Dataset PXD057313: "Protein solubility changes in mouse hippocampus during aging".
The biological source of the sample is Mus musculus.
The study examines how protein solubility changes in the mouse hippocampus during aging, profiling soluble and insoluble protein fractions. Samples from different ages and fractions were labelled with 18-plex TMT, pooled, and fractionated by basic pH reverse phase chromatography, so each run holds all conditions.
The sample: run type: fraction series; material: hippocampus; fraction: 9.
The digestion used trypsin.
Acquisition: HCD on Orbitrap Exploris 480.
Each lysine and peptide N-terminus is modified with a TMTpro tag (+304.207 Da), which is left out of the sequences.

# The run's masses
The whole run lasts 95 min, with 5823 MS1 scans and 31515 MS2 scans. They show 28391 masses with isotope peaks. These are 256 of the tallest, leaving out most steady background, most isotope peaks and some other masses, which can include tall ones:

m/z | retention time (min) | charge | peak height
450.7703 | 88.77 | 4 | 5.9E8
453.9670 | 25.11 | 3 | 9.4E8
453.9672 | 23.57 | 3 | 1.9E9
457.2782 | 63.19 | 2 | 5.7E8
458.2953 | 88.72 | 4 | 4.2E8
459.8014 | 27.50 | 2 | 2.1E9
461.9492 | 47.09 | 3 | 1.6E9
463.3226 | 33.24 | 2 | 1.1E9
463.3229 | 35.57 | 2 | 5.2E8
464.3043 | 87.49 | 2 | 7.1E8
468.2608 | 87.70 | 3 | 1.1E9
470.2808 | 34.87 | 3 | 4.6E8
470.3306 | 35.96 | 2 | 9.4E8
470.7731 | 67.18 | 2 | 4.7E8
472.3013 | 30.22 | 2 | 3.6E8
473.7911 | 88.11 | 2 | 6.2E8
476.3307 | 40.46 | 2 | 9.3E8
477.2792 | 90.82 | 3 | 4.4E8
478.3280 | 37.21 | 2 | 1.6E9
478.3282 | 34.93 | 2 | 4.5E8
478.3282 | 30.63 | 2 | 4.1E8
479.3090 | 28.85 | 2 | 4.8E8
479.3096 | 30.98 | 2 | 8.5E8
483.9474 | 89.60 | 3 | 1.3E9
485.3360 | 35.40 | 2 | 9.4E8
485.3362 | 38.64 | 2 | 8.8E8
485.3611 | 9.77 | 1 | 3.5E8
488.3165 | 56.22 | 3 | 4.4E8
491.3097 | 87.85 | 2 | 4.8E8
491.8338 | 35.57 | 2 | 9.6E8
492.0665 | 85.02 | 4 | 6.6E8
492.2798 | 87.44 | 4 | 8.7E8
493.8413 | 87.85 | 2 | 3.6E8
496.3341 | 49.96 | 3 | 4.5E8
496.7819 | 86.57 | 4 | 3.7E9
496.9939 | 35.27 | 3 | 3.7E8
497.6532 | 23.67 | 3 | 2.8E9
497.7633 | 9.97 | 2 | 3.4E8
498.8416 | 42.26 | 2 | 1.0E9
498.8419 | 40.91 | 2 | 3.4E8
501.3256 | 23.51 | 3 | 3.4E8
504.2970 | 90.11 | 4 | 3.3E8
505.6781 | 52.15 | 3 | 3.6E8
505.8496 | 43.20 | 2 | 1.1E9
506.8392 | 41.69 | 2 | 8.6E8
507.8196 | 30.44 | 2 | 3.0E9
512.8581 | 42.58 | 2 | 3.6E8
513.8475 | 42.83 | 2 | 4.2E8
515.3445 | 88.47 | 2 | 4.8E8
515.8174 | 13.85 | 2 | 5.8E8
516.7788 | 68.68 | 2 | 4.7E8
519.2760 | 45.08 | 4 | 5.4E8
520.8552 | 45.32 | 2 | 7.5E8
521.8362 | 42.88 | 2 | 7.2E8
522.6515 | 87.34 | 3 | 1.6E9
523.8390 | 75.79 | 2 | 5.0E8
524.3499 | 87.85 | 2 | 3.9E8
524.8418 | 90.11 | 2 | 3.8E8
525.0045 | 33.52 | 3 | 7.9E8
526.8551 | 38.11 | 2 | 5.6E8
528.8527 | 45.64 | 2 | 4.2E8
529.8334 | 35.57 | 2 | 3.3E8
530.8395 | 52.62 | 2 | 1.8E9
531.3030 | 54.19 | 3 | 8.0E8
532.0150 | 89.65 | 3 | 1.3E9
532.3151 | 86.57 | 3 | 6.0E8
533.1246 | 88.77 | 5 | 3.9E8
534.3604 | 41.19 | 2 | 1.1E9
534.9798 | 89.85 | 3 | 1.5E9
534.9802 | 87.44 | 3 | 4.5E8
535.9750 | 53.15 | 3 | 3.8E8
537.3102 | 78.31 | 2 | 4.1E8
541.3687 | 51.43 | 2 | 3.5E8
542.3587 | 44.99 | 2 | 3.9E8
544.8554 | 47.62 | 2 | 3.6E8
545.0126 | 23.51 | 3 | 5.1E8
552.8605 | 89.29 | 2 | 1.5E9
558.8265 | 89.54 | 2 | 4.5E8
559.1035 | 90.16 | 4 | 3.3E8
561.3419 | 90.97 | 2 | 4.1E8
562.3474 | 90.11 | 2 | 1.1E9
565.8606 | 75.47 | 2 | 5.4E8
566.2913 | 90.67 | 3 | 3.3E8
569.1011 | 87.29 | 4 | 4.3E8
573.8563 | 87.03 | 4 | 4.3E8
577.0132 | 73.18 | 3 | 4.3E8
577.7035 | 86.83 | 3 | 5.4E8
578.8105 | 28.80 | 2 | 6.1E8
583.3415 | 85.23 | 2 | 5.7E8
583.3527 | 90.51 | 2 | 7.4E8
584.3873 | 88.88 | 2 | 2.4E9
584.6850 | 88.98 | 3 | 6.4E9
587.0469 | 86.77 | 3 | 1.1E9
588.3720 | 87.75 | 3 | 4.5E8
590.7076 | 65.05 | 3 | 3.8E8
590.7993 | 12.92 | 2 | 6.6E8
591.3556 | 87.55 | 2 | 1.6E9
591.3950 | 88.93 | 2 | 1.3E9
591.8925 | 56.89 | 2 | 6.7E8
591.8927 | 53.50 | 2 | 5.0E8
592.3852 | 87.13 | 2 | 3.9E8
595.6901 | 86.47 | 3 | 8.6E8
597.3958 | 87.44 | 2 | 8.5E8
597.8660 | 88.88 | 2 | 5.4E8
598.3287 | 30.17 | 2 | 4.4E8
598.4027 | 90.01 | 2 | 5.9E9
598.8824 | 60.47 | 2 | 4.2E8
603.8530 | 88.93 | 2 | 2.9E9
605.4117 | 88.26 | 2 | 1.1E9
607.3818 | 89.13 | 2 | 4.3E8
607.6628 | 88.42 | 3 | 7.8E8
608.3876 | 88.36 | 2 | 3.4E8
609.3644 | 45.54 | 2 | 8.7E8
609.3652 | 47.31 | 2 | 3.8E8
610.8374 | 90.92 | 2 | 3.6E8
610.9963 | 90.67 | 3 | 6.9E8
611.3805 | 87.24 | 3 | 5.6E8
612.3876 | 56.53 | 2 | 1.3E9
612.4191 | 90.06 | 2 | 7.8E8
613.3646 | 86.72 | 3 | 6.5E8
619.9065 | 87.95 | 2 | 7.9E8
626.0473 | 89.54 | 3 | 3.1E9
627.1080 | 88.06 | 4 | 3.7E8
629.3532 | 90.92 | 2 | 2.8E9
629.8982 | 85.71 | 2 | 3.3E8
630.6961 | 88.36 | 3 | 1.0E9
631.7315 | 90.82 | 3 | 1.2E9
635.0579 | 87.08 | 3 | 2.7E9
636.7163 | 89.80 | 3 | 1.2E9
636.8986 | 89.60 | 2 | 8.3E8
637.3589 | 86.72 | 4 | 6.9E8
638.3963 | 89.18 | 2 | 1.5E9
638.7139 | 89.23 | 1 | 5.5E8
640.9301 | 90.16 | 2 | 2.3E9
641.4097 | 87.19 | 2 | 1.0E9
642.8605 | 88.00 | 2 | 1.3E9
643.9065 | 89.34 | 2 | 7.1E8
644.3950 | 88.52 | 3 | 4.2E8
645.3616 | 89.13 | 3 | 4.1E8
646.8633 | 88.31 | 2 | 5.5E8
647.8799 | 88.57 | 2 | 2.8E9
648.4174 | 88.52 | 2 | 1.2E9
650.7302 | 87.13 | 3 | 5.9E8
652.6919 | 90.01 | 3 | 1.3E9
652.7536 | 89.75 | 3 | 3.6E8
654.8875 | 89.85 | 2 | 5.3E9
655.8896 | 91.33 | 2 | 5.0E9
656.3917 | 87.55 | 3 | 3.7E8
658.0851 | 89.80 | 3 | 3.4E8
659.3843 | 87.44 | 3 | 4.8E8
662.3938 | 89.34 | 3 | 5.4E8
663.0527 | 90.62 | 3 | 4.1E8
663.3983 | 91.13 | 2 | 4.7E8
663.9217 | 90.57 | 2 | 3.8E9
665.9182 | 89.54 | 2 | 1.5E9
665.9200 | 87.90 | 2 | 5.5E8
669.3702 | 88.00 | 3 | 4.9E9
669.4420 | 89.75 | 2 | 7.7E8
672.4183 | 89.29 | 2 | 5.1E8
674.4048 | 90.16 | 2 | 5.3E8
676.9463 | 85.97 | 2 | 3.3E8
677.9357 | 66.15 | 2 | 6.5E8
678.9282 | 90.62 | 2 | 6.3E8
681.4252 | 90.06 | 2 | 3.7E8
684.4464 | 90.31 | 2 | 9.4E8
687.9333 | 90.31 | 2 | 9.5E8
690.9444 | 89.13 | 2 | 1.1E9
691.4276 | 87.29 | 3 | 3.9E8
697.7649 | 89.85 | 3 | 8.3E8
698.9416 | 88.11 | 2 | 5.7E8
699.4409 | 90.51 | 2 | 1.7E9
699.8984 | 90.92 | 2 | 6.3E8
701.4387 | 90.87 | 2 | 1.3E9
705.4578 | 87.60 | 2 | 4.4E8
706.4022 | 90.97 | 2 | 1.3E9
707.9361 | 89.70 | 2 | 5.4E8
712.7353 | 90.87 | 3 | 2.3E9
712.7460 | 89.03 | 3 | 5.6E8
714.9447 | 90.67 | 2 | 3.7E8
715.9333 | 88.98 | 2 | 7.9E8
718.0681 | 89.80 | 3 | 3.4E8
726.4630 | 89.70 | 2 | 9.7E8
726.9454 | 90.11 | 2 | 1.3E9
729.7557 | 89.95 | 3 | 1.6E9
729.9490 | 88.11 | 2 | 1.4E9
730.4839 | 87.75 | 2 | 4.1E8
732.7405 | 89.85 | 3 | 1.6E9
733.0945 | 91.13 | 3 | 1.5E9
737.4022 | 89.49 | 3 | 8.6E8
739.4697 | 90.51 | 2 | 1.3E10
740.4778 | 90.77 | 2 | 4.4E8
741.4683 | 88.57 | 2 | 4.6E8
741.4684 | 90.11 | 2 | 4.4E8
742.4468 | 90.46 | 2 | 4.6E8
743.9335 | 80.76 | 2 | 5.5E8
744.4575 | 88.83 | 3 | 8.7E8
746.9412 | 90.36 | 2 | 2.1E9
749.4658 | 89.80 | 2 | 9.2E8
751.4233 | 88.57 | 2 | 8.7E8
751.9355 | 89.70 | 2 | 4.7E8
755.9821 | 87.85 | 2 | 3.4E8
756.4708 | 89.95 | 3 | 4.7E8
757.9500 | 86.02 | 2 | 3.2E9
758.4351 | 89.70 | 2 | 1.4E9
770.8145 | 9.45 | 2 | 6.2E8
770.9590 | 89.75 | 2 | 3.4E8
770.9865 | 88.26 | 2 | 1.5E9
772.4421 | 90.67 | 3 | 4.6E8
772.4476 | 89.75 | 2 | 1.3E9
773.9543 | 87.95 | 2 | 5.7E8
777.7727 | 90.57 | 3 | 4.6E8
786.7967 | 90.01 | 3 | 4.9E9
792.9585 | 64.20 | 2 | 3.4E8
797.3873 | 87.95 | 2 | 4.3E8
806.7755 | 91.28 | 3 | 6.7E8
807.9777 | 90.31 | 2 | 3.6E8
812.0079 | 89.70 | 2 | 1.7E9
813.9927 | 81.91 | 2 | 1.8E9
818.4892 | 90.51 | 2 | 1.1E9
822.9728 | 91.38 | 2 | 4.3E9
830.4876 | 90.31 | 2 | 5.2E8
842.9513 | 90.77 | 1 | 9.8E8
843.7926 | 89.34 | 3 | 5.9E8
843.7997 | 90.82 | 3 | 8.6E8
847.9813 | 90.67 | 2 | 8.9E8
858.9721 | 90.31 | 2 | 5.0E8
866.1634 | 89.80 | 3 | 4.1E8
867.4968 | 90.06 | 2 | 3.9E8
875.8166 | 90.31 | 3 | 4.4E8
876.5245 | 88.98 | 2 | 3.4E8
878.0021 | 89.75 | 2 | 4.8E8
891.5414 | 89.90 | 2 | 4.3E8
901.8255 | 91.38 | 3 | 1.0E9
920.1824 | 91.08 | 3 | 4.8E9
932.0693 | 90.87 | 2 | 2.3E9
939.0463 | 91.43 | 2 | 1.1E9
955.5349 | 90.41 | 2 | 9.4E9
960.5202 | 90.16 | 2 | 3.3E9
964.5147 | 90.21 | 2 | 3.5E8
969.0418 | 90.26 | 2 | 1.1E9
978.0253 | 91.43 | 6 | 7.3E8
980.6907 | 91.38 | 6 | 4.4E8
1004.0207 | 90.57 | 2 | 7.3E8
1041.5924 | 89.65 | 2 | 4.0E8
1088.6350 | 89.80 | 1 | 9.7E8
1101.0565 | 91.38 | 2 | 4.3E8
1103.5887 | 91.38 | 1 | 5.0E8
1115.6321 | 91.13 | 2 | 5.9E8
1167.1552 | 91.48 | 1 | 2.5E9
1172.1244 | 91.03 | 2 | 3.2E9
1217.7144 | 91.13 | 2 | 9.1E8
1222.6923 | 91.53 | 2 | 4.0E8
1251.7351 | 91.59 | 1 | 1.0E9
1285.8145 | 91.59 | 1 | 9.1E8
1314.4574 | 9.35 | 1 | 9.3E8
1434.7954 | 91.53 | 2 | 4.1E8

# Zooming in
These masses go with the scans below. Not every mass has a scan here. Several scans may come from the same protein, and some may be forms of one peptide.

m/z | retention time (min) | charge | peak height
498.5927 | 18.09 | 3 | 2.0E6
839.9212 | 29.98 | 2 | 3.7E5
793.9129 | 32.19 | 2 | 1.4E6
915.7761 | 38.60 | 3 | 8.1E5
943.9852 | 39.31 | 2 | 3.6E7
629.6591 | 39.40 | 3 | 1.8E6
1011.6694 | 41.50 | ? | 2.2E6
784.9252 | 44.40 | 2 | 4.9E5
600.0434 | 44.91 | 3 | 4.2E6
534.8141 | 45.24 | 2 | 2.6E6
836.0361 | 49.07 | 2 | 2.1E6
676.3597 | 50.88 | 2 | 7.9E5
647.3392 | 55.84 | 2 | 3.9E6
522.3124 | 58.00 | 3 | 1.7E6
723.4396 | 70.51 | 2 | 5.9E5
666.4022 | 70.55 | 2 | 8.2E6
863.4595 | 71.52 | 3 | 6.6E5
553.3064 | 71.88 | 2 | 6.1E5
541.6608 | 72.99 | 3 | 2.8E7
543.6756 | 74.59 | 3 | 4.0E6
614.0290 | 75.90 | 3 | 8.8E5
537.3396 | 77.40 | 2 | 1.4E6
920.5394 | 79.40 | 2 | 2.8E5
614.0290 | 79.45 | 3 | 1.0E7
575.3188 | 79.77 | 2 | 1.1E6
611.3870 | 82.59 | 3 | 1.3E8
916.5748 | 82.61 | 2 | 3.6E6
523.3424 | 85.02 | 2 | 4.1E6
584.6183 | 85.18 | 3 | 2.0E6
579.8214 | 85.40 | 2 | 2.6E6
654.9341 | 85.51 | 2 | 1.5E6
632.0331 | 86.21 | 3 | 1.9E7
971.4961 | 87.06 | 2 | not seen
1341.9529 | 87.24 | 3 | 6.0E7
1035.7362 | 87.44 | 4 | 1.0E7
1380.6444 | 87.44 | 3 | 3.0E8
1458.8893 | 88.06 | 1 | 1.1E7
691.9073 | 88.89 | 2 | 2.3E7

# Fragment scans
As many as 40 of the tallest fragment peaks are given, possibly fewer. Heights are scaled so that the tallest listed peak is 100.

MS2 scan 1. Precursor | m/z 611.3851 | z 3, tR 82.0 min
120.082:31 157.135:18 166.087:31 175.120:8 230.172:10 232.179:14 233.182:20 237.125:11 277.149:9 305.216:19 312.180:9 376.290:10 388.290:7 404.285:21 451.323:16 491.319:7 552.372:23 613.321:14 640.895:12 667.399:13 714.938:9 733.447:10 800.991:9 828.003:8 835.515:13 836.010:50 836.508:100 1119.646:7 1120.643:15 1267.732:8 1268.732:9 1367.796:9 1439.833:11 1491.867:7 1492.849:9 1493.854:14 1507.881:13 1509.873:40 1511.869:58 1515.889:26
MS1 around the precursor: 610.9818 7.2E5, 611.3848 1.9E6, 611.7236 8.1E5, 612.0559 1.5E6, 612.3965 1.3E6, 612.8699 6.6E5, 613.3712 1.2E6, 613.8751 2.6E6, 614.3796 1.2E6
Peptide: VSLEKDTK (very strong)
Marked peaks: {"451.323": "y1 +K", "552.372": "y2 +T", "667.399": "y3 +D", "714.938": "y7²⁺", "404.285": "b1 +V", "491.319": "b2 +S", "733.447": "b4 +LE", "640.895": "b6²⁺ +KD", "376.290": "a1", "305.216": "intact tag"}

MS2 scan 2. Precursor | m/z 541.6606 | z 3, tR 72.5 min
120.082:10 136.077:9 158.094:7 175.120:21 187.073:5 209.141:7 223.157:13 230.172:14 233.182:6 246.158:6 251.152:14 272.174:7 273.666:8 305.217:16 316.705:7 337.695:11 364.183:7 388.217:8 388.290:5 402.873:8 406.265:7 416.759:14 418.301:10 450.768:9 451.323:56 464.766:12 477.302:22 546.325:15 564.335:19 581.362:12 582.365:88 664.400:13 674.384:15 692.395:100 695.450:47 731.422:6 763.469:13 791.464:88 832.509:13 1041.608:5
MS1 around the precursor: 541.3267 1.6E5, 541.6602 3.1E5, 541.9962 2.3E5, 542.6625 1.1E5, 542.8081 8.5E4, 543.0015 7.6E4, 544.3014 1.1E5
Peptide: TASQVHLMK (very strong)
Marked peaks: {"451.323": "y1 +K", "582.365": "y2 +M", "695.450": "y3 +L", "832.509": "y4 +H", "416.759": "y4²⁺", "406.265": "b1 +T", "477.302": "b2 +A", "564.335": "b3 +S", "692.395": "b4 +Q", "791.464": "b5 +V", "464.766": "b6²⁺ +H", "1041.608": "b7 +L", "546.325": "b3-H2O", "674.384": "b4-H2O", "664.400": "a4", "763.469": "a5", "223.157": "internal-HL-CO", "251.152": "internal-HL", "305.217": "intact tag"}

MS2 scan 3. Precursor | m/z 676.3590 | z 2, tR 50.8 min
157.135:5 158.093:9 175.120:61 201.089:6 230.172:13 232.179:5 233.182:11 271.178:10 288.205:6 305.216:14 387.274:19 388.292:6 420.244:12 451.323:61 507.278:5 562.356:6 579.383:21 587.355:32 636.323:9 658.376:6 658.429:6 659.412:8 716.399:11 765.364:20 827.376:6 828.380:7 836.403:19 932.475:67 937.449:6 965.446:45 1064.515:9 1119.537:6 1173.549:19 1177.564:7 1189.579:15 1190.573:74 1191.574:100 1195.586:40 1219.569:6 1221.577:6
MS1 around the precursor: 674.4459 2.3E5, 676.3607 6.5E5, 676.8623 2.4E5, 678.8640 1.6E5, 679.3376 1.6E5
Peptide: DSEEAEVIR (very strong)
Marked peaks: {"175.120": "y1 +R", "288.205": "y2 +I", "387.274": "y3 +V", "587.355": "y5 +AE", "716.399": "y6 +E", "932.475": "y8 +SE", "420.244": "b1 +D", "507.278": "b2 +S", "636.323": "b3 +E", "765.364": "b4 +E", "836.403": "b5 +A", "965.446": "b6 +E", "1064.515": "b7 +V", "158.093": "y1-NH3", "271.178": "y2-NH3", "937.449": "a6", "201.089": "internal-EA", "305.216": "intact tag"}

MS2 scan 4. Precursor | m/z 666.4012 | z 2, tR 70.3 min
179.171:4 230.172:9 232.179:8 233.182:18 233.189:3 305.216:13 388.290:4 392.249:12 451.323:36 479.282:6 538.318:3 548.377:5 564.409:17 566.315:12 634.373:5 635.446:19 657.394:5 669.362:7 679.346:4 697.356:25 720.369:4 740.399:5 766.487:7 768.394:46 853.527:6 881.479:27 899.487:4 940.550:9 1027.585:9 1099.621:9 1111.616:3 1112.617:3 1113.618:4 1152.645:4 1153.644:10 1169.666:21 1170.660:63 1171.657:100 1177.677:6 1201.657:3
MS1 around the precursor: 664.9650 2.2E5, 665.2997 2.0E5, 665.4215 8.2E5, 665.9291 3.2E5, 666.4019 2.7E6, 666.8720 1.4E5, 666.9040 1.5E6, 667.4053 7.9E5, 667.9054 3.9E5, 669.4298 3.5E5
Peptide: SSSMALK (very strong)
Marked peaks: {"451.323": "y1 +K", "564.409": "y2 +L", "635.446": "y3 +A", "766.487": "y4 +M", "853.527": "y5 +S", "940.550": "y6 +S", "392.249": "b1 +S", "479.282": "b2 +S", "566.315": "b3 +S", "697.356": "b4 +M", "768.394": "b5 +A", "881.479": "b6 +L", "679.346": "b4-H2O", "538.318": "a3", "669.362": "a4", "740.399": "a5", "657.394": "p-H2O²⁺", "305.216": "intact tag"}

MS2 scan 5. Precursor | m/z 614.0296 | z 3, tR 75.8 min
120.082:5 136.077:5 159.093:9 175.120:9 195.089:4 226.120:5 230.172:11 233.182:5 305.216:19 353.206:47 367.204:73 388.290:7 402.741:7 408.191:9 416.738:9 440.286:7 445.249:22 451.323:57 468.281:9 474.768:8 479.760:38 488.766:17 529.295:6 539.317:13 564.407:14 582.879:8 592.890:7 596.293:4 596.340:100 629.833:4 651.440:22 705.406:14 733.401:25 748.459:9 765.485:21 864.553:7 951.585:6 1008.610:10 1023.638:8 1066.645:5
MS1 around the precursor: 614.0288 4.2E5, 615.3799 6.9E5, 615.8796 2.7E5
Peptide: YAGHVGSVNSIK (very strong)
Marked peaks: {"451.323": "y1 +K", "564.407": "y2 +I", "651.440": "y3 +S", "765.485": "y4 +N", "864.553": "y5 +V", "951.585": "y6 +S", "1008.610": "y7 +G", "468.281": "b1 +Y", "539.317": "b2 +A", "596.340": "b3 +G", "733.401": "b4 +H", "367.204": "b4²⁺", "416.738": "b5²⁺ +V", "445.249": "b6²⁺ +G", "488.766": "b7²⁺ +S", "748.459": "y4-NH3", "479.760": "b7-H2O²⁺", "529.295": "b8-H2O²⁺", "629.833": "b10-H2O²⁺", "440.286": "a1", "705.406": "a4", "195.089": "internal-GH", "136.077": "imm Y", "305.216": "intact tag"}

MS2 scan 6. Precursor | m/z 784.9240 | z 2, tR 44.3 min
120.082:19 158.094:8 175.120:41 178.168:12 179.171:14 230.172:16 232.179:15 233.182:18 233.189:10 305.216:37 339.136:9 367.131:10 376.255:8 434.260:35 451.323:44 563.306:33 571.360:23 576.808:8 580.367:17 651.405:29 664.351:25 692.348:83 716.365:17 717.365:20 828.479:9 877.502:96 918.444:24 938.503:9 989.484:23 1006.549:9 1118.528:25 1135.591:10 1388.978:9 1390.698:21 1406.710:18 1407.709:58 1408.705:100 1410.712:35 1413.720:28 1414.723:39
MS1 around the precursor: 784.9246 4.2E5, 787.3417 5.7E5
Peptide: EEEPEAEK (very strong)
Marked peaks: {"451.323": "y1 +K", "580.367": "y2 +E", "651.405": "y3 +A", "877.502": "y5 +PE", "1006.549": "y6 +E", "1135.591": "y7 +E", "434.260": "b1 +E", "563.306": "b2 +E", "692.348": "b3 +E", "918.444": "b5 +PE", "989.484": "b6 +A", "1118.528": "b7 +E", "664.351": "a3", "305.216": "intact tag"}

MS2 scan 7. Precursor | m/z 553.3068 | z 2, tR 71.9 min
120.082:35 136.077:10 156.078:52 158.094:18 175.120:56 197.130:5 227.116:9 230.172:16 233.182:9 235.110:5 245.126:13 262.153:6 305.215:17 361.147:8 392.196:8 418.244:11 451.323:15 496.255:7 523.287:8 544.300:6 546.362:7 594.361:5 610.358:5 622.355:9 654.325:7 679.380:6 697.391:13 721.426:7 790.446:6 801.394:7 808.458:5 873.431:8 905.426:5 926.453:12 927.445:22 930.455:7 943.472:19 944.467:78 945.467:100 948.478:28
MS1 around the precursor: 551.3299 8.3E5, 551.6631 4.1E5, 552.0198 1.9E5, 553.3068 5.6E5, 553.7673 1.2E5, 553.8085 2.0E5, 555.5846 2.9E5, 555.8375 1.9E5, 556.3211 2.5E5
Peptide: FASSFSR (very strong)
Marked peaks: {"175.120": "y1 +R", "262.153": "y2 +S", "496.255": "y4 +SF", "654.325": "y6 +AS", "610.358": "b3 +FAS", "697.391": "b4 +S", "158.094": "y1-NH3", "245.126": "y2-NH3", "392.196": "y3-NH3", "679.380": "b4-H2O", "544.300": "p-H2O²⁺", "120.082": "imm F", "305.215": "intact tag"}

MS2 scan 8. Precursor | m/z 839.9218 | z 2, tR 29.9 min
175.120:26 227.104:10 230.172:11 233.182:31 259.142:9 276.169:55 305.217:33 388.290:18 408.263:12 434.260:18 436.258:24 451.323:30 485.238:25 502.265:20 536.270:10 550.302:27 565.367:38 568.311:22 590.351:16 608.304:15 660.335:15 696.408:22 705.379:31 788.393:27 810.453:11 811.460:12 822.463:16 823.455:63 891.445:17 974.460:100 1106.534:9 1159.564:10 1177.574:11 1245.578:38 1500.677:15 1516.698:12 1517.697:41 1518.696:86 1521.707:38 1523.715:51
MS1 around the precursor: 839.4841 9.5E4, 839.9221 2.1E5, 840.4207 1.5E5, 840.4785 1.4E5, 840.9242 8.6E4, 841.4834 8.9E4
Peptide: EGVDGEQSAPETR (very strong)
Marked peaks: {"175.120": "y1 +R", "276.169": "y2 +T", "502.265": "y4 +PE", "660.335": "y6 +SA", "788.393": "y7 +Q", "974.460": "y9 +GE", "1245.578": "y12 +GVD", "434.260": "b1 +E", "590.351": "b3 +GV", "705.379": "b4 +D", "891.445": "b6 +GE", "1106.534": "b8 +QS", "1177.574": "b9 +A", "259.142": "y2-NH3", "485.238": "y4-NH3", "1159.564": "b9-H2O", "305.217": "intact tag"}

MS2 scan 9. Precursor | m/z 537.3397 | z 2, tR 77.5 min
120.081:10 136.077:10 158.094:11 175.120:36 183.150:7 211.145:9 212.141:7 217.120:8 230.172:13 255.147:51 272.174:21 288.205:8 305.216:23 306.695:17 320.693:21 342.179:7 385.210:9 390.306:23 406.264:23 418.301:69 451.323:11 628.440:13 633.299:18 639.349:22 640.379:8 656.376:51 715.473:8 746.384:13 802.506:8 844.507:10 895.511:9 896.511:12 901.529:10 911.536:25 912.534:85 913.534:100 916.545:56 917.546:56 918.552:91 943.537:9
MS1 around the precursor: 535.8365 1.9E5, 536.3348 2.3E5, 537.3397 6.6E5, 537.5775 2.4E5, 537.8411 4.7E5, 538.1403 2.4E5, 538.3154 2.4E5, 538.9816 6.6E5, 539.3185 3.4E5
Peptide: LPLSSPR (very strong)
Marked peaks: {"175.120": "y1 +R", "272.174": "y2 +P", "656.376": "y6", "418.301": "b1 +L", "628.440": "b3 +PL", "715.473": "b4 +S", "802.506": "b5 +S", "158.094": "y1-NH3", "255.147": "y2-NH3", "342.179": "y3-NH3", "639.349": "y6-NH3", "390.306": "a1", "385.210": "internal-PLSS", "305.216": "intact tag"}

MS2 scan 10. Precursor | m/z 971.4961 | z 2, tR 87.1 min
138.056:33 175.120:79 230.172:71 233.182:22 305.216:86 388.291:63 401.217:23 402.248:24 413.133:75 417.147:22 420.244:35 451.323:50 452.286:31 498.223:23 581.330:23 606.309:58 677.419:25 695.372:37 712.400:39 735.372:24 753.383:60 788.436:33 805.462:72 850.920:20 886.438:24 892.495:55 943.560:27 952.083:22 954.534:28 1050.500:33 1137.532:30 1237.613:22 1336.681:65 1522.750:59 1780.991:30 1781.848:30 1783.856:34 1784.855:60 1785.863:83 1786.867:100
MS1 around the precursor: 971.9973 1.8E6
Peptide: DADVSEESPPPLPER (very strong)
Marked peaks: {"175.120": "y1 +R", "401.217": "y3 +PE", "805.462": "y7", "892.495": "y8 +S", "1237.613": "y11 +SEE", "1336.681": "y12 +V", "1522.750": "y14 +AD", "420.244": "b1 +D", "606.309": "b3 +AD", "1050.500": "b7", "1137.532": "b8 +S", "788.436": "y7-NH3", "305.216": "intact tag"}

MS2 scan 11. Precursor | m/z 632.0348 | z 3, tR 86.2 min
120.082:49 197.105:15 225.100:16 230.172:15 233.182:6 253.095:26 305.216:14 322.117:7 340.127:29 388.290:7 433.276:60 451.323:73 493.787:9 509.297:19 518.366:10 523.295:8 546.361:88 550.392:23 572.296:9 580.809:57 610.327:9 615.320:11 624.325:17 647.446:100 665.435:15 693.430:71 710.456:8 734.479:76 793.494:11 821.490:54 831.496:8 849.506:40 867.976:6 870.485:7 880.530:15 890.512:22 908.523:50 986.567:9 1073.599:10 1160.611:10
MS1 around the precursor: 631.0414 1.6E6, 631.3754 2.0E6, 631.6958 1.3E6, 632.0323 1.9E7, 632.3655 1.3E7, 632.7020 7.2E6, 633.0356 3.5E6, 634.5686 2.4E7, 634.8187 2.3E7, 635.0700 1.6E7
Peptide: QLFQSHDSPVK (very strong)
Marked peaks: {"451.323": "y1 +K", "550.392": "y2 +V", "647.446": "y3 +P", "734.479": "y4 +S", "849.506": "y5 +D", "986.567": "y6 +H", "493.787": "y6²⁺", "1073.599": "y7 +S", "433.276": "b1 +Q", "546.361": "b2 +L", "693.430": "b3 +F", "821.490": "b4 +Q", "908.523": "b5 +S", "523.295": "b6²⁺ +H", "1160.611": "b7 +D", "580.809": "b7²⁺", "624.325": "b8²⁺ +S", "831.496": "y5-H2O", "890.512": "b5-H2O", "572.296": "b7-NH3²⁺", "615.320": "b8-H2O²⁺", "518.366": "a2", "665.435": "a3", "793.494": "a4", "880.530": "a5", "197.105": "internal-SH-CO", "225.100": "internal-SH", "253.095": "internal-HD", "322.117": "internal-SHD-H2O", "340.127": "internal-SHD", "120.082": "imm F", "305.216": "intact tag"}

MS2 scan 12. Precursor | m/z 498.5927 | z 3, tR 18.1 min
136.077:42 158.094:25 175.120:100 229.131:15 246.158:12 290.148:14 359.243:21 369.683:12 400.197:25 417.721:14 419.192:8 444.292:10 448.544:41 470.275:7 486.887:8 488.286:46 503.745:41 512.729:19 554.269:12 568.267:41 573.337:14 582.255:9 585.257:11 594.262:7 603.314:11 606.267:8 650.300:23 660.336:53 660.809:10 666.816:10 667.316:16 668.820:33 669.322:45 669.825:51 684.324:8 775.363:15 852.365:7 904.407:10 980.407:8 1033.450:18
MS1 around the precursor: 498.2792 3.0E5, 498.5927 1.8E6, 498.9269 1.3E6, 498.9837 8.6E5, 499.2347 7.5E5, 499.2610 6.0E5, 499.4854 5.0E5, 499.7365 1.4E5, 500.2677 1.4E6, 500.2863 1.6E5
Peptide: REEDGDELAR (very strong)
Marked peaks: {"175.120": "y1 +R", "246.158": "y2 +A", "359.243": "y3 +L", "488.286": "y4 +E", "603.314": "y5 +D", "660.336": "y6 +G", "775.363": "y7 +D", "904.407": "y8 +E", "1033.450": "y9 +E", "417.721": "b4²⁺", "503.745": "b6²⁺ +GD", "568.267": "b7²⁺ +E", "158.094": "y1-NH3", "229.131": "y2-NH3", "470.275": "y4-H2O", "573.337": "b2-NH3"}

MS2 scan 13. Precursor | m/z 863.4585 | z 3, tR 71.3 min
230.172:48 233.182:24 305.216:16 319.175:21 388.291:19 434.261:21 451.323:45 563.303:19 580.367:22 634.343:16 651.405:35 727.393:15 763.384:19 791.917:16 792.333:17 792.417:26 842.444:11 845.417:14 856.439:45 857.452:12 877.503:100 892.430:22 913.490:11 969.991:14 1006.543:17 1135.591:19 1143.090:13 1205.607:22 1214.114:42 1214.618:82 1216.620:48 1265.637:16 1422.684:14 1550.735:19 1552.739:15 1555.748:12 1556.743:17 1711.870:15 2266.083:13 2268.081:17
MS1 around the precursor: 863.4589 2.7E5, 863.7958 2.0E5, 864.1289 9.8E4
Compared with scan 6, the neutral mass is about 1019.52 Da heavier. Shared peaks include scan 6's b1, b2, y1, y2, y3, y5, y6 and y7. Shifted by that mass: scan 6's b3 to 1711.870 (b9 here).
Peptide: EEAEEKEEEPEAEK (very strong)
Marked peaks: {"451.323": "y1 +K", "580.367": "y2 +E", "651.405": "y3 +A", "877.503": "y5 +PE", "1006.543": "y6 +E", "1135.591": "y7 +E", "913.490": "y10²⁺ +EKE", "434.261": "b1 +E", "563.303": "b2 +E", "634.343": "b3 +A", "763.384": "b4 +E", "892.430": "b5 +E", "727.393": "b7²⁺ +KE", "791.917": "b8²⁺ +E", "1711.870": "b9 +E", "856.439": "b9²⁺", "857.452": "p-H2O³⁺", "305.216": "intact tag", "792.417": "b8²⁺+i"}

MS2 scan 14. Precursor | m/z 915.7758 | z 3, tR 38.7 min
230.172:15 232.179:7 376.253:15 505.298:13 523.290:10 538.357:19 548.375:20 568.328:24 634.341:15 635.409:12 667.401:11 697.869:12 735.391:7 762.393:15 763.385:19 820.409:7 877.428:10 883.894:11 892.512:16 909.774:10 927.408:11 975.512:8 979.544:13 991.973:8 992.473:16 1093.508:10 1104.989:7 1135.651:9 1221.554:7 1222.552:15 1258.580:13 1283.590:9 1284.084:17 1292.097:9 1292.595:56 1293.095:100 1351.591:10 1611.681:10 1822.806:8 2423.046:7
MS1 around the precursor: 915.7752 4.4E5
Peptide: AEEEGGSEEEGSDRSPQESK (very strong)
Marked peaks: {"538.357": "y2 +SK", "667.401": "y3 +E", "892.512": "y5 +PQ", "979.544": "y6 +S", "1135.651": "y7 +R", "568.328": "y7²⁺", "697.869": "y10²⁺ +GSD", "762.393": "y11²⁺ +E", "991.973": "y16²⁺", "376.253": "b1 +A", "505.298": "b2 +E", "634.341": "b3 +E", "763.385": "b4 +E", "820.409": "b5 +G", "877.428": "b6 +G", "1093.508": "b8 +SE", "1222.552": "b9 +E", "1351.591": "b10 +E", "883.894": "b14²⁺", "927.408": "b15²⁺ +S", "735.391": "a4", "909.774": "p-H2O³⁺", "992.473": "y16²⁺+i"}

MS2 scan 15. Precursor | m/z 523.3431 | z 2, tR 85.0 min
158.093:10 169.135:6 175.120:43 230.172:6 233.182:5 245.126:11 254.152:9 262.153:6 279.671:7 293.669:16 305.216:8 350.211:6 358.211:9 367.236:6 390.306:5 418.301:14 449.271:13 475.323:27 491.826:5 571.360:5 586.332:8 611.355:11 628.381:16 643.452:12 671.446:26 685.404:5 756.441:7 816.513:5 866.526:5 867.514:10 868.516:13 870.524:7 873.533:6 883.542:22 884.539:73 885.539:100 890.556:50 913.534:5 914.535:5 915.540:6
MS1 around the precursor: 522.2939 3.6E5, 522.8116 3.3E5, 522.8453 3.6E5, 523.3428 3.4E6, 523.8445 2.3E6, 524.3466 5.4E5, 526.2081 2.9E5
Peptide: LGPVLSR (very strong)
Marked peaks: {"175.120": "y1 +R", "262.153": "y2 +S", "571.360": "y5 +PVL", "628.381": "y6 +G", "418.301": "b1 +L", "475.323": "b2 +G", "671.446": "b4 +PV", "158.093": "y1-NH3", "245.126": "y2-NH3", "358.211": "y3-NH3", "611.355": "y6-NH3", "390.306": "a1", "643.452": "a4", "254.152": "internal-GPV", "367.236": "internal-GPVL", "305.216": "intact tag"}

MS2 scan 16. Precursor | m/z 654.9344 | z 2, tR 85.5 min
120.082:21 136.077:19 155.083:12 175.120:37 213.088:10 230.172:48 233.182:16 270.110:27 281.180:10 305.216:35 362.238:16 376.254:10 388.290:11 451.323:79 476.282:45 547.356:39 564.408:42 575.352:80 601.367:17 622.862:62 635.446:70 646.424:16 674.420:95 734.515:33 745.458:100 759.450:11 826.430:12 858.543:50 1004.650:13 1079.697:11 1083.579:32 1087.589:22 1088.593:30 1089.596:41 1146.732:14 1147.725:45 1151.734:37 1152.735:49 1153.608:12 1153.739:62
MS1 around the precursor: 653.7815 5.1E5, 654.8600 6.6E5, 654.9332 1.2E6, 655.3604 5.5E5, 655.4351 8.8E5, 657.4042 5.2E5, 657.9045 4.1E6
Peptide: GNVVAIK (very strong)
Marked peaks: {"451.323": "y1 +K", "564.408": "y2 +I", "635.446": "y3 +A", "734.515": "y4 +V", "362.238": "b1 +G", "476.282": "b2 +N", "575.352": "b3 +V", "674.420": "b4 +V", "745.458": "b5 +A", "858.543": "b6 +I", "547.356": "a3", "646.424": "p-NH3²⁺", "305.216": "intact tag"}

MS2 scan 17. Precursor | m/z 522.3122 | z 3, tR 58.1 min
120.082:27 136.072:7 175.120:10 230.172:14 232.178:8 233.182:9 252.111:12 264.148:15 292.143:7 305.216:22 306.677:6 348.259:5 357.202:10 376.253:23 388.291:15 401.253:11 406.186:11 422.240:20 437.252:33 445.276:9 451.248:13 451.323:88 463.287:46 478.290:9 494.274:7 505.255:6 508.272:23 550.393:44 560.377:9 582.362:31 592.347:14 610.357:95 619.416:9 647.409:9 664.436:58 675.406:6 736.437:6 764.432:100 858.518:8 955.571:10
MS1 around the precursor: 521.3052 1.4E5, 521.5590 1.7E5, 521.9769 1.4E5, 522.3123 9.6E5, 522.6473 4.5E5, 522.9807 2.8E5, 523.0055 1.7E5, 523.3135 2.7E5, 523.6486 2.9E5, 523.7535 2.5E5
Peptide: ASFPGHNVK (very strong)
Marked peaks: {"451.323": "y1 +K", "550.393": "y2 +V", "664.436": "y3 +N", "401.253": "y4²⁺ +H", "858.518": "y5 +G", "955.571": "y6 +P", "478.290": "y6²⁺", "376.253": "b1 +A", "463.287": "b2 +S", "610.357": "b3 +F", "764.432": "b5 +PG", "451.248": "b6²⁺ +H", "508.272": "b7²⁺ +N", "647.409": "y3-NH3", "445.276": "b2-H2O", "592.347": "b3-H2O", "348.259": "a1", "582.362": "a3", "736.437": "a5", "252.111": "internal-HN", "292.143": "internal-PGH", "406.186": "internal-PGHN", "505.255": "internal-PGHNV", "120.082": "imm F", "305.216": "intact tag"}

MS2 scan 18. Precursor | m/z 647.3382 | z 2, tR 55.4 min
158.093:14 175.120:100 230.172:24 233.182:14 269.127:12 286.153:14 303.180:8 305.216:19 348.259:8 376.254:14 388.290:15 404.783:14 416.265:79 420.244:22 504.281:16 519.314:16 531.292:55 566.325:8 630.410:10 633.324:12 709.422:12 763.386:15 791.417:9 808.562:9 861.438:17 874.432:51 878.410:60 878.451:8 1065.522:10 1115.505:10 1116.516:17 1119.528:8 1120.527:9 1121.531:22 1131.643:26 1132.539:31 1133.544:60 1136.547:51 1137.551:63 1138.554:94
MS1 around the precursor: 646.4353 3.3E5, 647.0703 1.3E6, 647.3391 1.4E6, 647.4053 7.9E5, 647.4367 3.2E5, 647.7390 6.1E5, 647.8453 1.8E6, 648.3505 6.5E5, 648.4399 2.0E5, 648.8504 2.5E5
Peptide: DVEDDLQR (very strong)
Marked peaks: {"175.120": "y1 +R", "303.180": "y2 +Q", "416.265": "y3 +L", "531.292": "y4 +D", "874.432": "y7 +VED", "420.244": "b1 +D", "519.314": "b2 +V", "763.386": "b4 +ED", "878.410": "b5 +D", "158.093": "y1-NH3", "286.153": "y2-NH3", "305.216": "intact tag"}

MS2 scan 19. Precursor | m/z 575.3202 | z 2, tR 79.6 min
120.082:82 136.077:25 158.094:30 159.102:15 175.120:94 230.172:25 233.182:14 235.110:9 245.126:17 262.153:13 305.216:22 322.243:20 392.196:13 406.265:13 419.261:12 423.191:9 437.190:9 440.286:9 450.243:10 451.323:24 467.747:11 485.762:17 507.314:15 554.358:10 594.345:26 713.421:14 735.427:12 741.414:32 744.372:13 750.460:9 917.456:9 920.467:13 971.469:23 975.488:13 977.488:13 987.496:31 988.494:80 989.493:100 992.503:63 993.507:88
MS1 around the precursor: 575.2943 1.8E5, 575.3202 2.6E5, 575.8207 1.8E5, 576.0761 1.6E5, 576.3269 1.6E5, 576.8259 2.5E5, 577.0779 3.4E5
Peptide: TTSFFSR (very strong)
Marked peaks: {"175.120": "y1 +R", "262.153": "y2 +S", "744.372": "y6", "406.265": "b1 +T", "507.314": "b2 +T", "594.345": "b3 +S", "741.414": "b4 +F", "158.094": "y1-NH3", "245.126": "y2-NH3", "392.196": "y3-NH3", "713.421": "a4", "120.082": "imm F", "305.216": "intact tag"}

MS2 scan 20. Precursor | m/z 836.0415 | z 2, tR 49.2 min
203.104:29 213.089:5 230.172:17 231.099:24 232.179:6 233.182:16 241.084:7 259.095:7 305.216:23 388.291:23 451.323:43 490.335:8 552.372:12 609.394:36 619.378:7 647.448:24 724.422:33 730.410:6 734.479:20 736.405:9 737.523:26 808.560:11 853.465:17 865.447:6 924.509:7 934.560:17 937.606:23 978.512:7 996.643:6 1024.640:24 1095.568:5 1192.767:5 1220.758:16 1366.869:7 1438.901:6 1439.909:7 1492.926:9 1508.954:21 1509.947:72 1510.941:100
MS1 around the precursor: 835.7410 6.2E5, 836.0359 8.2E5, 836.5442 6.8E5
Peptide: KAESPVK (strong)
Marked peaks: {"451.323": "y1 +K", "647.448": "y3 +PV", "734.479": "y4 +S", "934.560": "y6 +AE", "737.523": "b1 +K", "808.560": "b2 +A", "937.606": "b3 +E", "1024.640": "b4 +S", "1220.758": "b6 +PV", "996.643": "a4", "1192.767": "a6", "305.216": "intact tag"}

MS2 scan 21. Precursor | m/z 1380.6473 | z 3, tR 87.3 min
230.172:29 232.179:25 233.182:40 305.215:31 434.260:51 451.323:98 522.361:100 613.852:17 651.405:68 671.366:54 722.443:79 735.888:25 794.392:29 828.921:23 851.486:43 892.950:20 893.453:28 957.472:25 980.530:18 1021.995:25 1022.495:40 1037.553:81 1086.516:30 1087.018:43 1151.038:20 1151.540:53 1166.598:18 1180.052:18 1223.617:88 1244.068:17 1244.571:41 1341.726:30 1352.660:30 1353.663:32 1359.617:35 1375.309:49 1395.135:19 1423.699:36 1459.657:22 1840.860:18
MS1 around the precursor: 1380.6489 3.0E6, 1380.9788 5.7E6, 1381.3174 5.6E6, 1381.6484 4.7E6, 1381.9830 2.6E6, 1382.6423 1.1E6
Peptide: EGSSEKDEGEQEEEEGETEAEGEGEEAEAK (very strong)
Marked peaks: {"451.323": "y1 +K", "522.361": "y2 +A", "651.405": "y3 +E", "722.443": "y4 +A", "851.486": "y5 +E", "980.530": "y6 +E", "1037.553": "y7 +G", "1166.598": "y8 +E", "1223.617": "y9 +G", "1352.660": "y10 +E", "1423.699": "y11 +A", "434.260": "b1 +E", "794.392": "b5", "613.852": "b6²⁺ +K", "1341.726": "b7 +D", "671.366": "b7²⁺", "735.888": "b8²⁺ +E", "828.921": "b10²⁺ +GE", "892.950": "b11²⁺ +Q", "957.472": "b12²⁺ +E", "1021.995": "b13²⁺ +E", "1086.516": "b14²⁺ +E", "1151.038": "b15²⁺ +E", "1244.068": "b17²⁺ +GE", "305.215": "intact tag", "893.453": "b11²⁺+i", "1022.495": "b13²⁺+i", "1087.018": "b14²⁺+i", "1151.540": "b15²⁺+i", "1244.571": "b17²⁺+i", "1353.663": "y10+i"}

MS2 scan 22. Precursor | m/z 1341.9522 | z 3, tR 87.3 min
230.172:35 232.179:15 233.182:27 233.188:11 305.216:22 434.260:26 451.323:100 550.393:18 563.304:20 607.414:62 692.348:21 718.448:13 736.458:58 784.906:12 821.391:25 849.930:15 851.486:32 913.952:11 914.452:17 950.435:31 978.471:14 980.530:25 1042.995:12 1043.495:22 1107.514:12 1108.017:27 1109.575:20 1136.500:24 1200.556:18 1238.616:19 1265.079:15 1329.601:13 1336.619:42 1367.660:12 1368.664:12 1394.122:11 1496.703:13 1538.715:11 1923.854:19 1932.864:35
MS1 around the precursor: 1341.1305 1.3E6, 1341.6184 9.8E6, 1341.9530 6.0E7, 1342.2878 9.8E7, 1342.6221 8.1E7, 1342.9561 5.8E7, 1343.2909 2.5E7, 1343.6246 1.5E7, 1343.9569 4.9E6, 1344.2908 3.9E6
Peptide: EEEEEGEKEEEEEGQEEEEEEDEGVK (very strong)
Marked peaks: {"451.323": "y1 +K", "550.393": "y2 +V", "607.414": "y3 +G", "736.458": "y4 +E", "851.486": "y5 +D", "980.530": "y6 +E", "1109.575": "y7 +E", "1238.616": "y8 +E", "1367.660": "y9 +E", "1496.703": "y10 +E", "434.260": "b1 +E", "563.304": "b2 +E", "692.348": "b3 +E", "821.391": "b4 +E", "950.435": "b5 +E", "1136.500": "b7 +GE", "784.906": "b8²⁺ +K", "913.952": "b10²⁺ +EE", "978.471": "b11²⁺ +E", "1042.995": "b12²⁺ +E", "1107.514": "b13²⁺ +E", "718.448": "y4-H2O", "305.216": "intact tag", "914.452": "b10²⁺+i", "1043.495": "b12²⁺+i", "1108.017": "b13²⁺+i", "1368.664": "y9+i"}

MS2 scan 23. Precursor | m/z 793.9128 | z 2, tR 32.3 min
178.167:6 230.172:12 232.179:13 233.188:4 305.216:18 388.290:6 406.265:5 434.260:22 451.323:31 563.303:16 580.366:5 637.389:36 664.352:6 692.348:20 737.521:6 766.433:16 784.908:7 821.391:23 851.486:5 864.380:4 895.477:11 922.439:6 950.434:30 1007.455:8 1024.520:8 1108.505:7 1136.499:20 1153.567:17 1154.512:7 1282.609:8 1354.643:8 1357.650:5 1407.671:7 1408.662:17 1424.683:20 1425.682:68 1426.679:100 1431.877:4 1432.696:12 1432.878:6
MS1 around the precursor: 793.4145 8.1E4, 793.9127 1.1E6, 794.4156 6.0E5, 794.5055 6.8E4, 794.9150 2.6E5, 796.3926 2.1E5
Compared with scan 22, the neutral mass is about 2437.02 Da lighter. The peaks in common include that scan's b1, b2, b3, b4, b5, b7 and y1.
Peptide: EEEEEGEK (very strong)
Marked peaks: {"451.323": "y1 +K", "580.366": "y2 +E", "637.389": "y3 +G", "766.433": "y4 +E", "895.477": "y5 +E", "1024.520": "y6 +E", "1153.567": "y7 +E", "434.260": "b1 +E", "563.303": "b2 +E", "692.348": "b3 +E", "821.391": "b4 +E", "950.434": "b5 +E", "1007.455": "b6 +G", "1136.499": "b7 +E", "406.265": "a1", "664.352": "a3", "922.439": "a5", "1108.505": "a7", "784.908": "p-H2O²⁺", "305.216": "intact tag"}

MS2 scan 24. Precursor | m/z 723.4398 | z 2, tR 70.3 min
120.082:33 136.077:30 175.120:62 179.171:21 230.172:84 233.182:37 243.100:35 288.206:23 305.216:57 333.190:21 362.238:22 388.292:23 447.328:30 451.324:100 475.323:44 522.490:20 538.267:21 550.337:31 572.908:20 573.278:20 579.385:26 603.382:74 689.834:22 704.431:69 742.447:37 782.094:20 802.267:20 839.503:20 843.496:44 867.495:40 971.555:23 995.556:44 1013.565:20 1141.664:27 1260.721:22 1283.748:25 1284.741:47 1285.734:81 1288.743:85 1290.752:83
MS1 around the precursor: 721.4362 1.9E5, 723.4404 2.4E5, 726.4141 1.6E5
Peptide: GLQTYQK (very strong)
Marked peaks: {"451.324": "y1 +K", "579.385": "y2 +Q", "742.447": "y3 +Y", "843.496": "y4 +T", "971.555": "y5 +Q", "362.238": "b1 +G", "475.323": "b2 +L", "603.382": "b3 +Q", "704.431": "b4 +T", "867.495": "b5 +Y", "995.556": "b6 +Q", "447.328": "a2", "839.503": "a5", "136.077": "imm Y", "305.216": "intact tag"}

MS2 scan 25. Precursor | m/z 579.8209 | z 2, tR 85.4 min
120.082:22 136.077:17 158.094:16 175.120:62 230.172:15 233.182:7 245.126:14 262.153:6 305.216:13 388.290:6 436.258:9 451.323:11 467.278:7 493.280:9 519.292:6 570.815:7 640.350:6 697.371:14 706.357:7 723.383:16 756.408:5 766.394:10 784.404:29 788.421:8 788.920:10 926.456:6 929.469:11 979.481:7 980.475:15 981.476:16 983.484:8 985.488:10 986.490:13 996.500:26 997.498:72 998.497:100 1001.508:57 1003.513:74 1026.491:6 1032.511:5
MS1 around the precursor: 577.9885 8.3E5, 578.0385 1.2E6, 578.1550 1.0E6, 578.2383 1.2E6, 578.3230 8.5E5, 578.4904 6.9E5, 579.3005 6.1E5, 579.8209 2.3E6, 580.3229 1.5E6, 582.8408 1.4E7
Peptide: MGFGSISR (very strong)
Marked peaks: {"175.120": "y1 +R", "262.153": "y2 +S", "519.292": "y5 +GSI", "723.383": "y7 +GF", "436.258": "b1 +M", "493.280": "b2 +G", "640.350": "b3 +F", "697.371": "b4 +G", "784.404": "b5 +S", "158.094": "y1-NH3", "245.126": "y2-NH3", "706.357": "y7-NH3", "766.394": "b5-H2O", "756.408": "a5", "570.815": "p-H2O²⁺", "120.082": "imm F", "305.216": "intact tag"}

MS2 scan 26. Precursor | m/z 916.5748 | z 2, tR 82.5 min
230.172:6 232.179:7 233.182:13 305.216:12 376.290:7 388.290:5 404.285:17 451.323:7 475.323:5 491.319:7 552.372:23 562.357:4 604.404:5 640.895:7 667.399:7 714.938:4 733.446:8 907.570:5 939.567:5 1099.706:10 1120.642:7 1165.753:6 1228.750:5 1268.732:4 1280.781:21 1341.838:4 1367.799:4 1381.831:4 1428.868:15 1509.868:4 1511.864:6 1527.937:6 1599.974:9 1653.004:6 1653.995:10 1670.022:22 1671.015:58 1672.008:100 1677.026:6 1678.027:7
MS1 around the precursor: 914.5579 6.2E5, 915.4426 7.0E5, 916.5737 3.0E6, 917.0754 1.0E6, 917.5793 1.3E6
Same neutral mass as scan 1, in a different charge state. Shared peaks include that scan's b1, b2, b4, b6²⁺, y1, y2, y3 and y7²⁺.
Peptide: VSLEKDTK (very strong)
Marked peaks: {"451.323": "y1 +K", "552.372": "y2 +T", "667.399": "y3 +D", "1099.706": "y4 +K", "1228.750": "y5 +E", "1341.838": "y6 +L", "1428.868": "y7 +S", "714.938": "y7²⁺", "404.285": "b1 +V", "491.319": "b2 +S", "604.404": "b3 +L", "733.446": "b4 +E", "1165.753": "b5 +K", "1280.781": "b6 +D", "640.895": "b6²⁺", "1381.831": "b7 +T", "376.290": "a1", "907.570": "p-H2O²⁺", "305.216": "intact tag"}

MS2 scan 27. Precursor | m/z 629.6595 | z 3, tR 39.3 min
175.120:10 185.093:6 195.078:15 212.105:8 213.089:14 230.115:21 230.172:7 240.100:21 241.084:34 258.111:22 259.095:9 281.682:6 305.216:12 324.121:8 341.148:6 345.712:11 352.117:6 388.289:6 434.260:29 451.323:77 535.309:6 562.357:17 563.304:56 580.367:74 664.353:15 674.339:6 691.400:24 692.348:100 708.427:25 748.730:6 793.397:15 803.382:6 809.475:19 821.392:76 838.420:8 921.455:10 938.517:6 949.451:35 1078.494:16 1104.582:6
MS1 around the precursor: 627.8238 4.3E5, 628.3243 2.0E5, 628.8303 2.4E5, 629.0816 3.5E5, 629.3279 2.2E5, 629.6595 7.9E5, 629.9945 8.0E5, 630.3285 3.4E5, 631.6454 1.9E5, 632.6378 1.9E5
Peptide: EEEEQETQEK (very strong)
Marked peaks: {"451.323": "y1 +K", "580.367": "y2 +E", "708.427": "y3 +Q", "809.475": "y4 +T", "938.517": "y5 +E", "434.260": "b1 +E", "563.304": "b2 +E", "692.348": "b3 +E", "821.392": "b4 +E", "949.451": "b5 +Q", "1078.494": "b6 +E", "562.357": "y2-H2O", "281.682": "y2-H2O²⁺", "691.400": "y3-NH3", "345.712": "y3-H2O²⁺", "674.339": "b3-H2O", "803.382": "b4-H2O", "535.309": "a2", "664.353": "a3", "793.397": "a4", "921.455": "a5", "212.105": "internal-TQ-H2O", "230.115": "internal-TQ", "240.100": "internal-EQ-H2O", "241.084": "internal-EE-H2O", "258.111": "internal-EQ", "259.095": "internal-EE", "305.216": "intact tag"}

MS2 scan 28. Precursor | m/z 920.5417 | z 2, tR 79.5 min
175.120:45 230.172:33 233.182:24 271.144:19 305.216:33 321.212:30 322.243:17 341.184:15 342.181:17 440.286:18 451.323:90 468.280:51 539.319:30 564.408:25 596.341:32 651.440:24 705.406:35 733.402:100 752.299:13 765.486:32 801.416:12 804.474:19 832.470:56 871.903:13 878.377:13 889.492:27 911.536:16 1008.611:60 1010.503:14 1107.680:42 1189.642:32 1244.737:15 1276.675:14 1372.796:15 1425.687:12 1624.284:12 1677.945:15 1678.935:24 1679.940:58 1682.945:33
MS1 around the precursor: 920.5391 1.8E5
Same neutral mass as scan 5, in a different charge state, but 4 min later. Recurring here: that scan's b2, b3, b4, y1, y2, y3, y4 and y7.
Peptide: YAGHVGSVNSIK (very strong)
Marked peaks: {"451.323": "y1 +K", "564.408": "y2 +I", "651.440": "y3 +S", "765.486": "y4 +N", "1008.611": "y7 +GSV", "1107.680": "y8 +V", "1244.737": "y9 +H", "1372.796": "y11 +AG", "468.280": "b1 +Y", "539.319": "b2 +A", "596.341": "b3 +G", "733.402": "b4 +H", "832.470": "b5 +V", "889.492": "b6 +G", "1189.642": "b9 +SVN", "1276.675": "b10 +S", "440.286": "a1", "705.406": "a4", "804.474": "a5", "911.536": "p-H2O²⁺", "305.216": "intact tag"}

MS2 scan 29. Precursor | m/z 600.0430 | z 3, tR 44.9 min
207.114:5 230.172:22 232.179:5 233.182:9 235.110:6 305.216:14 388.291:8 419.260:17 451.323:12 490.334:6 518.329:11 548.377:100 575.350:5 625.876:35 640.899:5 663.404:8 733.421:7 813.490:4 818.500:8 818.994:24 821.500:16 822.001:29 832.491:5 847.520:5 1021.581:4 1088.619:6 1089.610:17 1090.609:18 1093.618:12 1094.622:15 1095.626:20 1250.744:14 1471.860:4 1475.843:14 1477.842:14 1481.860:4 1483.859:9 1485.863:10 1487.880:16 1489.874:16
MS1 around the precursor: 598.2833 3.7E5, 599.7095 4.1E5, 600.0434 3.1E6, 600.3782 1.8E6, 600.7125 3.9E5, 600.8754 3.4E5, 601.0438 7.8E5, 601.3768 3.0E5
Peptide: NVGKQDPK (very strong)
Marked peaks: {"451.323": "y1 +K", "548.377": "y2 +P", "663.404": "y3 +D", "640.899": "y6²⁺ +GKQ", "419.260": "b1 +N", "518.329": "b2 +V", "575.350": "b3 +G", "1250.744": "b6 +KQD", "625.876": "b6²⁺", "490.334": "a2", "733.421": "internal-GKQD", "305.216": "intact tag"}

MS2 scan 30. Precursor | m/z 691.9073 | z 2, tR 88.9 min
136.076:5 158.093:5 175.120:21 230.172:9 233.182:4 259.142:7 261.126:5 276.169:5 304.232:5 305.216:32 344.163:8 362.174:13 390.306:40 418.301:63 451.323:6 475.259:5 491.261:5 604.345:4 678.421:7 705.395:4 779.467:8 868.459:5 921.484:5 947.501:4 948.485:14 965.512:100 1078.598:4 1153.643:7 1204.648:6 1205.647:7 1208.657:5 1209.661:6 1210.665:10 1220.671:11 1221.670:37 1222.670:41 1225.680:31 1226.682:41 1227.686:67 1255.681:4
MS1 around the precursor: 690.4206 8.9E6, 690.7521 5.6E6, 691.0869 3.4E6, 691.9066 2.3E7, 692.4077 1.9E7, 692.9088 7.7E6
Peptide: IPYTLSQTR (very strong)
Marked peaks: {"175.120": "y1 +R", "276.169": "y2 +T", "491.261": "y4 +SQ", "604.345": "y5 +L", "705.395": "y6 +T", "868.459": "y7 +Y", "965.512": "y8 +P", "418.301": "b1 +I", "678.421": "b3 +PY", "779.467": "b4 +T", "158.093": "y1-NH3", "259.142": "y2-NH3", "947.501": "y8-H2O", "948.485": "y8-NH3", "390.306": "a1", "261.126": "internal-PY", "344.163": "internal-PYT-H2O", "362.174": "internal-PYT", "475.259": "internal-PYTL", "136.076": "imm Y", "305.216": "intact tag"}

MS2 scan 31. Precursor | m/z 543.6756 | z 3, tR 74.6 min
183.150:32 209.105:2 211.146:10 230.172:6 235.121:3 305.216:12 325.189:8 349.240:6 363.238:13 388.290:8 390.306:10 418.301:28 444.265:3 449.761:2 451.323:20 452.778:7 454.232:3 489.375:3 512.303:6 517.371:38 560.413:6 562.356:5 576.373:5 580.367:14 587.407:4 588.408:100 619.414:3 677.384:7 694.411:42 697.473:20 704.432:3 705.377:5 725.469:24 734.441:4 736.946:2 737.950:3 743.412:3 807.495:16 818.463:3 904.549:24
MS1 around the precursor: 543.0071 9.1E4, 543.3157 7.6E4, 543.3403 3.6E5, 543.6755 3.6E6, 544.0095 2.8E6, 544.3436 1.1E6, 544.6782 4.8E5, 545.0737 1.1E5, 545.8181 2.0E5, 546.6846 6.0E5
Peptide: IVAHPLNEK (very strong)
Marked peaks: {"451.323": "y1 +K", "580.367": "y2 +E", "694.411": "y3 +N", "807.495": "y4 +L", "904.549": "y5 +P", "452.778": "y5²⁺", "418.301": "b1 +I", "517.371": "b2 +V", "588.408": "b3 +A", "725.469": "b4 +H", "363.238": "b4²⁺", "562.356": "y2-H2O", "677.384": "y3-NH3", "444.265": "y5-NH3²⁺", "512.303": "y6-H2O²⁺", "390.306": "a1", "489.375": "a2", "560.413": "a3", "697.473": "a4", "183.150": "internal-PL-CO", "209.105": "internal-AH", "211.146": "internal-PL", "235.121": "internal-HP", "325.189": "internal-PLN", "454.232": "internal-PLNE", "305.216": "intact tag"}

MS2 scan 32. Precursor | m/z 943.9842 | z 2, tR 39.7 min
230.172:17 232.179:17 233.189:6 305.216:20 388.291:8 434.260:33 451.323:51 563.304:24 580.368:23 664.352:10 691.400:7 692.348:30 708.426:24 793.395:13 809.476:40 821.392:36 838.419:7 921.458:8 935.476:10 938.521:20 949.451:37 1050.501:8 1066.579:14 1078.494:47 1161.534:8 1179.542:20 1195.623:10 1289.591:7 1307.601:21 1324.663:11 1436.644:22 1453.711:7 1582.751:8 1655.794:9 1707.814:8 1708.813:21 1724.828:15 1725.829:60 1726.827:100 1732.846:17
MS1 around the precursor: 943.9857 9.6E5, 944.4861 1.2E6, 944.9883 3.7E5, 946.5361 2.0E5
The same neutral mass as scan 27, at another charge and at about the same time. Shared peaks include that scan's b4, b5, b6, y1, y2, y3, y4 and y5.
Peptide: EEEEQETQEK (very strong)
Marked peaks: {"451.323": "y1 +K", "580.368": "y2 +E", "708.426": "y3 +Q", "809.476": "y4 +T", "938.521": "y5 +E", "1066.579": "y6 +Q", "1195.623": "y7 +E", "1324.663": "y8 +E", "1453.711": "y9 +E", "434.260": "b1 +E", "563.304": "b2 +E", "692.348": "b3 +E", "821.392": "b4 +E", "949.451": "b5 +Q", "1078.494": "b6 +E", "1179.542": "b7 +T", "1307.601": "b8 +Q", "1436.644": "b9 +E", "691.400": "y3-NH3", "1161.534": "b7-H2O", "1289.591": "b8-H2O", "664.352": "a3", "793.395": "a4", "921.458": "a5", "1050.501": "a6", "935.476": "p-NH3²⁺", "305.216": "intact tag"}

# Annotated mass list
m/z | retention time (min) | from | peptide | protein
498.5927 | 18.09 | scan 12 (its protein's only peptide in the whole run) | REEDGDELAR | Cpox (rests on one peptide)
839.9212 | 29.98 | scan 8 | EGVDGEQSAPETR | Sash1
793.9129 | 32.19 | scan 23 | EEEEEGEK | Nefm (or a close relative)
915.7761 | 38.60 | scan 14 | AEEEGGSEEEGSDRSPQESK | Nefm
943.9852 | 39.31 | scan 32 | EEEEQETQEK | Nefm
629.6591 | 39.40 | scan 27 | EEEEQETQEK | Nefm
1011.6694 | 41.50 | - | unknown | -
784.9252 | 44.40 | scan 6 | EEEPEAEK | Nefm
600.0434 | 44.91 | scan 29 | NVGKQDPK | Psmd14
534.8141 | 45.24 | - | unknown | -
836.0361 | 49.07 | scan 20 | KAESPVK | Nefm
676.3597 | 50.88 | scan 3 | DSEEAEVIR | Parp1
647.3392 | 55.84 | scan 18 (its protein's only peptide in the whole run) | DVEDDLQR | Naa35 (rests on one peptide)
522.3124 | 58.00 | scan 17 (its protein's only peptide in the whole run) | ASFPGHNVK | Aqr (rests on one peptide)
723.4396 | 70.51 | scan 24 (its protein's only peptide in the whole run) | GLQTYQK | Igtp (rests on one peptide)
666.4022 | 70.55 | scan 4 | SSSMALK | Prickle2
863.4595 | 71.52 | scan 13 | EEAEEKEEEPEAEK | Nefm
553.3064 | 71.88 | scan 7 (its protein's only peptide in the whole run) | FASSFSR | Plekhg3 (rests on one peptide)
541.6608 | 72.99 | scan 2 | TASQVHLMK | Dmxl1
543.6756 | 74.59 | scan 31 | IVAHPLNEK | Dmxl1
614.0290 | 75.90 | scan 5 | YAGHVGSVNSIK | Wdr37
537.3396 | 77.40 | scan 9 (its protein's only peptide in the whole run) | LPLSSPR | Pcdh17 (rests on one peptide)
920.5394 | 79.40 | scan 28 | YAGHVGSVNSIK | Wdr37
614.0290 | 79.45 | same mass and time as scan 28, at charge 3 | YAGHVGSVNSIK | Wdr37
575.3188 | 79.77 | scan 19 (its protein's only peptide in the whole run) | TTSFFSR | Frmd8 (rests on one peptide)
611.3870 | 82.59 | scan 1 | VSLEKDTK | Nefm
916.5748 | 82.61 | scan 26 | VSLEKDTK | Nefm
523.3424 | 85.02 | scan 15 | LGPVLSR | Sash1
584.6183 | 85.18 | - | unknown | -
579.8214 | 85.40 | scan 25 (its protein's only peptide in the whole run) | MGFGSISR | Kazn (rests on one peptide)
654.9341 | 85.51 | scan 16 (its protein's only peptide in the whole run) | GNVVAIK | Npr2 (rests on one peptide)
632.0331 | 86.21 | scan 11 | QLFQSHDSPVK | Dmxl1
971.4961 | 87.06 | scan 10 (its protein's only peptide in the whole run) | DADVSEESPPPLPER | Ptpn12 (rests on one peptide)
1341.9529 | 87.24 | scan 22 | EEEEEGEKEEEEEGQEEEEEEDEGVK | Nefm
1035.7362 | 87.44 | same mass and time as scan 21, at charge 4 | EGSSEKDEGEQEEEEGETEAEGEGEEAEAK | Nefm
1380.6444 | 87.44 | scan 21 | EGSSEKDEGEQEEEEGETEAEGEGEEAEAK | Nefm
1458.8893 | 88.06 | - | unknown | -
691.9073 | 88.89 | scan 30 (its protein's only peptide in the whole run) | IPYTLSQTR | P2ry12 (rests on one peptide)

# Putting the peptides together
- Scans 1, 6, 13, 14, 20, 21, 22, 23, 26, 27 and 32: 9 peptides of Neurofilament medium polypeptide (Nefm, P08553). These scans cover residues 488-501, 511-536, 548-577, 666-672, 688-695, 709-728 and 742-751 of its 848 residues. 1 of the peptides could also come from a close relative.
- Scans 2, 11 and 31: 3 peptides of DmX-like protein 1 (Dmxl1, Q6PNC0). These scans cover residues 165-173, 2340-2348 and 2908-2918 of its 3013 residues.
- Scans 8 and 15: 2 peptides of SAM and SH3 domain-containing protein 1 (Sash1, P59808). These scans cover residues 954-966 and 1060-1066 of its 1230 residues.